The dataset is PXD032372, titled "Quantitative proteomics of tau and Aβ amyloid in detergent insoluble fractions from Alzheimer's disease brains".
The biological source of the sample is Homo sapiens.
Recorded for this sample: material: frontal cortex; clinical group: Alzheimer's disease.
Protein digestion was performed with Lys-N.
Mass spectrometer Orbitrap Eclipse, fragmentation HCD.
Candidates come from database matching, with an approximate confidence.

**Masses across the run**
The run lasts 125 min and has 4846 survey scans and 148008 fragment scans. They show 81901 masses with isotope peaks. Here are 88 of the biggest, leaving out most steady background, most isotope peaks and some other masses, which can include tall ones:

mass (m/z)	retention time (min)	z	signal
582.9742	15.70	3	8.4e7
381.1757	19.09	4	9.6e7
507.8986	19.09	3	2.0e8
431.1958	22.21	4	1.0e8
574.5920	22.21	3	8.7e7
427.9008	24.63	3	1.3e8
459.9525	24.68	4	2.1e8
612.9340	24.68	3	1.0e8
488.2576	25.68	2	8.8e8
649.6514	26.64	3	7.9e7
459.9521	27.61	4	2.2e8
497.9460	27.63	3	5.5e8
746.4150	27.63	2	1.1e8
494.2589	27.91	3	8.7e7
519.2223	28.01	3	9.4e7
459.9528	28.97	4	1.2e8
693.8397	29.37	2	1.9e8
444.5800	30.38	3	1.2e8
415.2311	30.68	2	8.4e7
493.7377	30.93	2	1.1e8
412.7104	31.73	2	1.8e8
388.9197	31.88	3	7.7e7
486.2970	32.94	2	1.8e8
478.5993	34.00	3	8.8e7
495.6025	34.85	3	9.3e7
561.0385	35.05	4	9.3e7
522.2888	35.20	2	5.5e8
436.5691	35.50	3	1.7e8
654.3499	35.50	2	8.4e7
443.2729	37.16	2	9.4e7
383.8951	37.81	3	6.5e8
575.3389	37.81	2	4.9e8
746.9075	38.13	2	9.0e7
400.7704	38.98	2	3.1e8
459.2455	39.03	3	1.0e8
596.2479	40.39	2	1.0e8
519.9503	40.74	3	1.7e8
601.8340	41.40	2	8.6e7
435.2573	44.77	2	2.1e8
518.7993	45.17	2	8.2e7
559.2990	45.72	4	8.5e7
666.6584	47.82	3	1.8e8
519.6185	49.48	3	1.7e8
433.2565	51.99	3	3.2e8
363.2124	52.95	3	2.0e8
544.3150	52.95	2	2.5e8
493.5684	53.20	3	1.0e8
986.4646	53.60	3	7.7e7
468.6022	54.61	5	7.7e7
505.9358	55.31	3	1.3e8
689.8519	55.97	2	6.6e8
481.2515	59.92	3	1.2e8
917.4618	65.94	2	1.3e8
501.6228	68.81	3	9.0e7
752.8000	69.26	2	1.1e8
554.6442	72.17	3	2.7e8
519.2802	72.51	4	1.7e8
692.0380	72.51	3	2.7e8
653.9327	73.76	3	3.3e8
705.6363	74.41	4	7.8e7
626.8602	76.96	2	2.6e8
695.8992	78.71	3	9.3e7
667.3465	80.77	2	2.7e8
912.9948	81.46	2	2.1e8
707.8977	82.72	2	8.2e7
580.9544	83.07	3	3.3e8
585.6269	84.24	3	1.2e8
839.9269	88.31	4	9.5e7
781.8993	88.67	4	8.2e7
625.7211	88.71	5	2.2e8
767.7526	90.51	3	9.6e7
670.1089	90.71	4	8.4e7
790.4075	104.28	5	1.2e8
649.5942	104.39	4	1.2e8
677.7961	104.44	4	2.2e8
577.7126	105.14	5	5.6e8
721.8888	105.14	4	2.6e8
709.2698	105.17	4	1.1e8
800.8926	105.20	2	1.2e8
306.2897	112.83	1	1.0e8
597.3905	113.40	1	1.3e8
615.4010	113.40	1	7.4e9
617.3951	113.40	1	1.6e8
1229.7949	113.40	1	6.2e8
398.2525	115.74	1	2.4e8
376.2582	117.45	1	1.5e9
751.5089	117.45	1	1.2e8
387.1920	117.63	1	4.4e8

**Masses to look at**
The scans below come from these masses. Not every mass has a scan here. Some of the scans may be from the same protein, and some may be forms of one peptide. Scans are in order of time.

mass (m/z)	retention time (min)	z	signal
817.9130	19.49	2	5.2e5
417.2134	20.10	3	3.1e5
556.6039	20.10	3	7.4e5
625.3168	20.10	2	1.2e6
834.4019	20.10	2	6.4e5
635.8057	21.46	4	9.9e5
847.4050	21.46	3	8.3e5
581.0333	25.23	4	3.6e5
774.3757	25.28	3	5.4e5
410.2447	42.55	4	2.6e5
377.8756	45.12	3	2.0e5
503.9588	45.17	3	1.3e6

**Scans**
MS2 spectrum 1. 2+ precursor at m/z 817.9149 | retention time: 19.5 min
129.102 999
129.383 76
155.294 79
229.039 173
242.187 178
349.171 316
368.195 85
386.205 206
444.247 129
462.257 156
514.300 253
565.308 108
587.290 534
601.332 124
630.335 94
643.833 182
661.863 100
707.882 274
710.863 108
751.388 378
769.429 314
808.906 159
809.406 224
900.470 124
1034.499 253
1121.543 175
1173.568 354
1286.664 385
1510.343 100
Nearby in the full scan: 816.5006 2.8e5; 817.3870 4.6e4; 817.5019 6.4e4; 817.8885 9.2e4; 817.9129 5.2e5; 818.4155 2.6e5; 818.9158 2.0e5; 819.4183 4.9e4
Identified fragments: {"349.171": "y3", "462.257": "y4", "1034.499": "y10", "1121.543": "y11", "386.205": "b4", "514.300": "b5", "601.332": "b6", "900.470": "b9", "1173.568": "b12", "587.290": "b12++", "1286.664": "b13", "643.833": "b13++", "707.882": "b14++", "751.388": "b15++", "444.247": "y4-H2O", "368.195": "b4-H2O", "808.906": "prec-H2O++", "809.406": "prec-NH3++", "242.187": "internal LK"}
Sequence: KGAEKSPTTSADLKSD
Assignment confidence: 99%
From: Isoform 2 of Breast carcinoma-amplified sequence 1 (BCAS1, O75363-2)

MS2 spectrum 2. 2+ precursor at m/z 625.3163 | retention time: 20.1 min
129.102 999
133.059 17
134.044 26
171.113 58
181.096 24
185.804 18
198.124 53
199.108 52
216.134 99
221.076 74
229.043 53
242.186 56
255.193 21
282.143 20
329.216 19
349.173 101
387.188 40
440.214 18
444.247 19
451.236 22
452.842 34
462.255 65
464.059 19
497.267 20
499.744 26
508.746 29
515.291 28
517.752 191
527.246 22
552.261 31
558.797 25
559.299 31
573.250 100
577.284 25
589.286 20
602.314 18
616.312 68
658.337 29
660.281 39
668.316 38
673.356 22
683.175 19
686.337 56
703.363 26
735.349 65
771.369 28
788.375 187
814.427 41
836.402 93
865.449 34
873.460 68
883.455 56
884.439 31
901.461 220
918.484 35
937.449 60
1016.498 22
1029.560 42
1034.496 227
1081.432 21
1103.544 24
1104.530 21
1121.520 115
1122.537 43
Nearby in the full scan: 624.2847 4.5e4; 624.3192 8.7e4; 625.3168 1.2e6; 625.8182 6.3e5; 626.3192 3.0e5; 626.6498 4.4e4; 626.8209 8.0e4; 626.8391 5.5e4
Against scan 1, the neutral mass is about 385.20 Da lighter. Recurring here: scan 1's y3, y4, y10 and y11. Shifted by that mass, divided by the ion's charge: scan 1's b6 to 216.134 (b2 here), b12 to 788.375 (b8 here), b13 to 901.461 (b9 here), b13++ to 451.236 (b9++ here), b15++ to 558.797 (b11++ here).
Identified fragments: {"134.044": "y1", "221.076": "y2", "349.173": "y3", "462.255": "y4", "577.284": "y5", "735.349": "y7", "836.402": "y8", "937.449": "y9", "1034.496": "y10", "517.752": "y10++", "1121.520": "y11", "216.134": "b2", "515.291": "b5", "602.314": "b6", "673.356": "b7", "788.375": "b8", "901.461": "b9", "451.236": "b9++", "1029.560": "b10", "558.797": "b11++", "444.247": "y4-H2O", "1016.498": "y10-H2O", "508.746": "y10-H2O++", "552.261": "y11-H2O++", "198.124": "b2-H2O", "199.108": "b2-NH3", "497.267": "b5-H2O", "883.455": "b9-H2O", "884.439": "b9-NH3", "616.312": "prec-H2O++", "242.186": "internal LK", "329.216": "internal LKS", "387.188": "internal SPTT", "573.250": "internal PTTSAD", "559.299": "b11++ isotope"}
Sequence: KSPTTSADLKSD
Assignment confidence: 99%
From: Isoform 2 of Breast carcinoma-amplified sequence 1 (BCAS1, O75363-2) (or a close relative)

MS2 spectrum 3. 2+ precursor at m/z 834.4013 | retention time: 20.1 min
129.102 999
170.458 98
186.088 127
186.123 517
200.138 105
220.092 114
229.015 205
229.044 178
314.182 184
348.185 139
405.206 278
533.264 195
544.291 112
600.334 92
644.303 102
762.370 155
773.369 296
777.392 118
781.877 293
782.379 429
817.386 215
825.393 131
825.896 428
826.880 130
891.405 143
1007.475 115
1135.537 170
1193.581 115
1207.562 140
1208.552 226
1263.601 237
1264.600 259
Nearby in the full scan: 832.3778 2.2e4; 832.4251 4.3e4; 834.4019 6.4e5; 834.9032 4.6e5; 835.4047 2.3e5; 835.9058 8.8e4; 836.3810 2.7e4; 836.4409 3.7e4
Identified fragments: {"220.092": "y2", "348.185": "y3", "405.206": "y4", "533.264": "y6", "762.370": "y8", "891.405": "y9", "1207.562": "y12", "200.138": "b2", "314.182": "b3", "777.392": "b7", "1007.475": "b9", "1135.537": "b10", "1263.601": "b12", "781.877": "b15++", "644.303": "y7-NH3", "544.291": "b5-H2O", "773.369": "b15-NH3++", "825.393": "prec-H2O++", "825.896": "prec-NH3++", "186.088": "internal AN", "186.123": "internal GK", "782.379": "b15++ isotope", "1264.600": "b12 isotope"}
Sequence: KANFTSQETQGAGKNS
Assignment confidence: 99%
From: Isoform 2 of Breast carcinoma-amplified sequence 1 (BCAS1, O75363-2) (or a close relative)

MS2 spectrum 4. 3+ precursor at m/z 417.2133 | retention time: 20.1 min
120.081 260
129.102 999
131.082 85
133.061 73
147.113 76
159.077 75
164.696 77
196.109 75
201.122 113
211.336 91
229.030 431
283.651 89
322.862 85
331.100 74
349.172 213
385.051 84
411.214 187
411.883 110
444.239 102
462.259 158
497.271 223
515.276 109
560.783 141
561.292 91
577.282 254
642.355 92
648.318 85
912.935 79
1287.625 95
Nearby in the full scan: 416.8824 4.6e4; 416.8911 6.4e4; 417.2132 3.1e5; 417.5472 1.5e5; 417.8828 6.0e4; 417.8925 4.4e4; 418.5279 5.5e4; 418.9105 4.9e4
Same neutral mass as scan 2, at another charge and at about the same time. The peaks in common include scan 2's y3, y4 and y5.
Identified fragments: {"349.172": "y3", "462.259": "y4", "577.282": "y5", "648.318": "y6", "515.276": "b5", "444.239": "y4-H2O", "497.271": "b5-H2O", "411.214": "prec-H2O+++"}
Sequence: KSPTTSADLKSD
Assignment confidence: 90%
From: Isoform 2 of Breast carcinoma-amplified sequence 1 (BCAS1, O75363-2) (or a close relative)

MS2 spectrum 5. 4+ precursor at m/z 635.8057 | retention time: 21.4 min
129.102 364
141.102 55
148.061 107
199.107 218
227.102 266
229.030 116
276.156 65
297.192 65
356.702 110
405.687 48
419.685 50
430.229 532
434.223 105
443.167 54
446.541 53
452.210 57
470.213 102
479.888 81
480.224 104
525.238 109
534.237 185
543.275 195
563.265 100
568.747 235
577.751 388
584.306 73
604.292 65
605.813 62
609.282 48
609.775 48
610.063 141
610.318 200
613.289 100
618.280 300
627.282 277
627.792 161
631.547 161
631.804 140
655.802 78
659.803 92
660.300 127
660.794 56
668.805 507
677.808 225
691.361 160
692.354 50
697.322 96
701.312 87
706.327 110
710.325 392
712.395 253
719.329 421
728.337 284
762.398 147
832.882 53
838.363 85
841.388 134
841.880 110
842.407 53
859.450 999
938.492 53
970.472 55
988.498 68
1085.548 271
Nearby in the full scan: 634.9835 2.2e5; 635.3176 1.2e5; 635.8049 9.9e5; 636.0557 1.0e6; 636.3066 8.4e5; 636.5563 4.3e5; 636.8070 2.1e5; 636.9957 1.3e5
Identified fragments: {"148.061": "y1", "276.156": "y2", "434.223": "y4", "563.265": "y5", "691.361": "y6", "762.398": "y7", "859.450": "y8", "430.229": "y8++", "988.498": "y9", "1085.548": "y10", "543.275": "y10++", "701.312": "b7", "838.363": "b8", "419.685": "b8++", "470.213": "b9++", "534.237": "b10++", "577.751": "b11++", "627.282": "b12++", "677.808": "b13++", "452.210": "b13+++", "728.337": "b14++", "841.388": "b16++", "970.472": "y9-H2O", "443.167": "b4-NH3", "525.238": "b10-H2O++", "568.747": "b11-H2O++", "618.280": "b12-H2O++", "668.805": "b13-H2O++", "719.329": "b14-H2O++", "832.882": "b16-NH3++", "631.547": "prec-NH3++++", "199.107": "internal TP", "227.102": "internal PE", "297.192": "internal PAK", "584.306": "internal PAKEGT"}
Sequence: KGC[+57.0215]NPSGHTQSVTTPEPAKEGTKE
Assignment confidence: 99%
From: Isoform 2 of Breast carcinoma-amplified sequence 1 (BCAS1, O75363-2) (or a close relative)

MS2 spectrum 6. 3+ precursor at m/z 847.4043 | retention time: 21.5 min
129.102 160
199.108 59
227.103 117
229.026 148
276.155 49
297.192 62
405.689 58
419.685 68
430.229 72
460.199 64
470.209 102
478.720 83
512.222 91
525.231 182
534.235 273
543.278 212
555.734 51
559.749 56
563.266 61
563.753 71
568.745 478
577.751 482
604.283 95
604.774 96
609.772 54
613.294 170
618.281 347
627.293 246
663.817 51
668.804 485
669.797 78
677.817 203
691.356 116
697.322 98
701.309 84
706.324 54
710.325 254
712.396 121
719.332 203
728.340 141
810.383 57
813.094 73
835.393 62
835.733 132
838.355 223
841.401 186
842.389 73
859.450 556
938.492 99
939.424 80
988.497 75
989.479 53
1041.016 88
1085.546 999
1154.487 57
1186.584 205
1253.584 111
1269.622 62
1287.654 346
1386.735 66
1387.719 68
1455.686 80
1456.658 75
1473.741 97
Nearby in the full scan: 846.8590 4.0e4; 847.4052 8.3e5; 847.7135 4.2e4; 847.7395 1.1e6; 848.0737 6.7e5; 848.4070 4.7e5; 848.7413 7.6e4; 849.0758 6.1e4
Same neutral mass as scan 5, at another charge and at about the same time. The peaks in common include scan 5's y2, y5, y6, y8, y8++, y9, y10 and y10++.
Identified fragments: {"276.155": "y2", "563.266": "y5", "691.356": "y6", "859.450": "y8", "430.229": "y8++", "988.497": "y9", "1085.546": "y10", "543.278": "y10++", "1186.584": "y11", "1287.654": "y12", "1386.735": "y13", "1473.741": "y14", "1041.016": "y20++", "460.199": "b4", "701.309": "b7", "838.355": "b8", "419.685": "b8++", "939.424": "b9", "470.209": "b9++", "534.235": "b10++", "1154.487": "b11", "577.751": "b11++", "1253.584": "b12", "627.293": "b12++", "677.817": "b13++", "1455.686": "b14", "728.340": "b14++", "989.479": "b19++", "1269.622": "y12-H2O", "525.231": "b10-H2O++", "568.745": "b11-H2O++", "618.281": "b12-H2O++", "668.804": "b13-H2O++", "719.332": "b14-H2O++", "841.401": "prec-H2O+++", "199.108": "internal TP", "227.103": "internal PE", "297.192": "internal PAK"}
Sequence: KGC[+57.0215]NPSGHTQSVTTPEPAKEGTKE
Assignment confidence: 99%
From: Isoform 2 of Breast carcinoma-amplified sequence 1 (BCAS1, O75363-2) (or a close relative)

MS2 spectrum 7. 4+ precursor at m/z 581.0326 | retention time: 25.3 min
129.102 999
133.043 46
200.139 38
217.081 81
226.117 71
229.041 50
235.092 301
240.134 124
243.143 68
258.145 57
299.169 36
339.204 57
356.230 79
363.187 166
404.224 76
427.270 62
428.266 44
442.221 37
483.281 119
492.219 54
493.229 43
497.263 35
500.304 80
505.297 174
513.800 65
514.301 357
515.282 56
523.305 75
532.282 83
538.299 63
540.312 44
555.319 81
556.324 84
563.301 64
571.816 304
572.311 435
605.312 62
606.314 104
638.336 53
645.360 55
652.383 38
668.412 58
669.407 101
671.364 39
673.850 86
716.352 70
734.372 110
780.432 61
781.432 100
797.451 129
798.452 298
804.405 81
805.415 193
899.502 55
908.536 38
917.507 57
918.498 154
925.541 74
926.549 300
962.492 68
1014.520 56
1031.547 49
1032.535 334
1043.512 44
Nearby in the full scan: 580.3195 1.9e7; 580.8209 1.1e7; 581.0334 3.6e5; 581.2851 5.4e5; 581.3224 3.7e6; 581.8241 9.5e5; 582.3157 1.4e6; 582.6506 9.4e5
Identified fragments: {"404.224": "y4", "532.282": "y5", "645.360": "y6", "962.492": "y9", "638.336": "y12++", "673.850": "y13++", "200.139": "b2", "515.282": "b5", "258.145": "b5++", "497.263": "b5-H2O", "133.043": "Imm-C(cam)"}
Sequence: KAESVC[+57.0215]DGQAGQKTSEIQARGT
Assignment confidence: 90%
From: Isoform 2 of Breast carcinoma-amplified sequence 1 (BCAS1, O75363-2)

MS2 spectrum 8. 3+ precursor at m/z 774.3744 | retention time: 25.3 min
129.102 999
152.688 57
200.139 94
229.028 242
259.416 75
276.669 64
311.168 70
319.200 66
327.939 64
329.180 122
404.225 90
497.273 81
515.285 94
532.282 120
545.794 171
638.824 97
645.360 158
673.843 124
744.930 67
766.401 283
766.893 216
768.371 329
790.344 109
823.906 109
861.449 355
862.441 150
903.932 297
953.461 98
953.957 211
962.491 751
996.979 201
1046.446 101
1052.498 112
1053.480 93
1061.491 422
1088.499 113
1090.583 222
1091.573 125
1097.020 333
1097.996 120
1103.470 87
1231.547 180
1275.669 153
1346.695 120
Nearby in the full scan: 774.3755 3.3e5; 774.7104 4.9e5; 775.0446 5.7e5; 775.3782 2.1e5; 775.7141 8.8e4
The same neutral mass as scan 7, in a different charge state and at about the same time. Recurring here: that scan's b2, b5, y4, y5, y6, y9 and y13++.
Identified fragments: {"404.225": "y4", "532.282": "y5", "645.360": "y6", "861.449": "y8", "962.491": "y9", "1090.583": "y10", "545.794": "y10++", "1275.669": "y12", "1346.695": "y13", "673.843": "y13++", "766.401": "y15++", "823.906": "y16++", "903.932": "y17++", "953.461": "y18++", "996.979": "y19++", "1061.491": "y20++", "1097.020": "y21++", "200.139": "b2", "329.180": "b3", "515.285": "b5", "790.344": "b7", "1046.446": "b10", "1103.470": "b11", "1231.547": "b12", "1052.498": "y20-H2O++", "1088.499": "y21-NH3++", "311.168": "b3-H2O", "497.273": "b5-H2O", "768.371": "prec-H2O+++", "953.957": "y18++ isotope"}
Sequence: KAESVC[+57.0215]DGQAGQKTSEIQARGT
Assignment confidence: 99%
From: Isoform 2 of Breast carcinoma-amplified sequence 1 (BCAS1, O75363-2)

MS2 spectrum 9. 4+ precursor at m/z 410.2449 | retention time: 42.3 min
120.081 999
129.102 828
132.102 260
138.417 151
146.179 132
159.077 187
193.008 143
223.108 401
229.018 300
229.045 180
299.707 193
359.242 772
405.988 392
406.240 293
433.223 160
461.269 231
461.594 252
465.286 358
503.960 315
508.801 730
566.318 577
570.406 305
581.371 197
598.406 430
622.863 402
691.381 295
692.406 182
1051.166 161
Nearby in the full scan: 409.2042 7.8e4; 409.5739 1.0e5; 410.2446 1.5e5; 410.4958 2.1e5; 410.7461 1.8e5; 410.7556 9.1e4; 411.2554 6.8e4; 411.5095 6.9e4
Identified fragments: {"465.286": "y8++", "508.801": "y9++", "566.318": "y10++", "622.863": "y11++", "691.381": "y12++", "461.269": "y12+++", "503.960": "y13+++", "129.102": "b2++", "405.988": "prec-NH3++++", "120.081": "Imm-F", "406.240": "prec-NH3++++ isotope"}
Sequence: KKHLDSPRLGLAFR
Assignment confidence: 90%
From: Isoform 2 of Breast carcinoma-amplified sequence 1 (BCAS1, O75363-2)

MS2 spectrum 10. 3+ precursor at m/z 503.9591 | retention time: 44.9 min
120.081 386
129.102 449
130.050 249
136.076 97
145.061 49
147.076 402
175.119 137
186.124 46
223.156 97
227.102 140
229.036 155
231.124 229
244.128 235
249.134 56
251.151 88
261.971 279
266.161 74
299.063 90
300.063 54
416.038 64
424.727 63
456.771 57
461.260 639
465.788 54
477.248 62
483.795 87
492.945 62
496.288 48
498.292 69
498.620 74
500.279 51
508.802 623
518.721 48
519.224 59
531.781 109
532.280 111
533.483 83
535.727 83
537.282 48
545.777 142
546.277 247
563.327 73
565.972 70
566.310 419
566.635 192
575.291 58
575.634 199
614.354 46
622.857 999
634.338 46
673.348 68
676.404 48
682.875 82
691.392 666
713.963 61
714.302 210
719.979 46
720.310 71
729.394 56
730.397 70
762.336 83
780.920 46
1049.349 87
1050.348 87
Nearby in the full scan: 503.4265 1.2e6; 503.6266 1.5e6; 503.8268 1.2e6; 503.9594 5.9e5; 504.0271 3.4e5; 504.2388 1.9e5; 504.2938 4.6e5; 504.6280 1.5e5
Relative to scan 9, this peptide measures about 128.10 Da lighter. The peaks in common include scan 9's y9++, y10++, y11++, y12++ and y12+++.
Identified fragments: {"175.119": "y1", "563.327": "y5", "676.404": "y6", "508.802": "y9++", "566.310": "y10++", "622.857": "y11++", "691.392": "y12++", "461.260": "y12+++", "266.161": "b2", "456.771": "y8-NH3++", "614.354": "y11-NH3++", "682.875": "y12-NH3++", "249.134": "b2-NH3", "477.248": "b4-NH3", "498.292": "prec-NH3+++", "120.081": "Imm-F"}
Sequence: KHLDSPRLGLAFR
Assignment confidence: 99%
From: Isoform 2 of Breast carcinoma-amplified sequence 1 (BCAS1, O75363-2)

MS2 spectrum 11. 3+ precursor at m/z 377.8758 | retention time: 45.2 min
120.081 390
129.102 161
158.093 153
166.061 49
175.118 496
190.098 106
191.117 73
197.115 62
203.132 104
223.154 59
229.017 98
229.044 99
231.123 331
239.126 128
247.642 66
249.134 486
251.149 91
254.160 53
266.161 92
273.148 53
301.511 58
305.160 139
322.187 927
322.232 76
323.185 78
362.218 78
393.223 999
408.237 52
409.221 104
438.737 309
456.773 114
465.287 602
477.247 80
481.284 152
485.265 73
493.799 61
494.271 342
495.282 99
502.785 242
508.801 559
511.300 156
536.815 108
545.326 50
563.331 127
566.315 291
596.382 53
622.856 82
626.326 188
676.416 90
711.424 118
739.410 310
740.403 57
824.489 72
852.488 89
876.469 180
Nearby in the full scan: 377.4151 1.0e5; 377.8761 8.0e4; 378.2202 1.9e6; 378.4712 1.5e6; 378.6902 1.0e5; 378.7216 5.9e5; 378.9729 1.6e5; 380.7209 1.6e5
Against scan 10, this peptide measures about 378.25 Da lighter. Recurring here: that scan's y1, y5, y6 and y9++.
Identified fragments: {"175.118": "y1", "322.187": "y2", "393.223": "y3", "197.115": "y3++", "563.331": "y5", "676.416": "y6", "465.287": "y8++", "508.801": "y9++", "626.326": "b6", "739.410": "b7", "158.093": "y1-NH3", "305.160": "y2-NH3", "456.773": "y8-NH3++", "566.315": "prec++", "254.160": "internal PR", "120.081": "Imm-F"}
Sequence: DSPRLGLAFR
Assignment confidence: 90%
From: Isoform 2 of Breast carcinoma-amplified sequence 1 (BCAS1, O75363-2)

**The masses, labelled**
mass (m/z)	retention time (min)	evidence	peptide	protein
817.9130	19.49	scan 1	KGAEKSPTTSADLKSD	BCAS1
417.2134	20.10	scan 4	KSPTTSADLKSD	BCAS1 (or a close relative)
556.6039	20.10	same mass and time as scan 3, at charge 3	KANFTSQETQGAGKNS	BCAS1 (or a close relative)
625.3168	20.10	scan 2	KSPTTSADLKSD	BCAS1 (or a close relative)
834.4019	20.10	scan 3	KANFTSQETQGAGKNS	BCAS1 (or a close relative)
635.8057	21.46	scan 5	KGC[+57.0215]NPSGHTQSVTTPEPAKEGTKE	BCAS1 (or a close relative)
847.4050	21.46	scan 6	KGC[+57.0215]NPSGHTQSVTTPEPAKEGTKE	BCAS1 (or a close relative)
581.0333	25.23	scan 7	KAESVC[+57.0215]DGQAGQKTSEIQARGT	BCAS1
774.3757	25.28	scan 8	KAESVC[+57.0215]DGQAGQKTSEIQARGT	BCAS1
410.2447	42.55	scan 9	KKHLDSPRLGLAFR	BCAS1
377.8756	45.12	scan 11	DSPRLGLAFR	BCAS1
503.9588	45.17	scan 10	KHLDSPRLGLAFR	BCAS1

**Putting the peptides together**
- Scans 1, 2, 3, 4, 5, 6, 7, 8, 9, 10 and 11: 8 peptides of Isoform 2 of Breast carcinoma-amplified sequence 1 (BCAS1, O75363-2). These scans cover residues 312-333, 335-348 and 354-409 of its 614 residues. 3 of the peptides could also come from a close relative.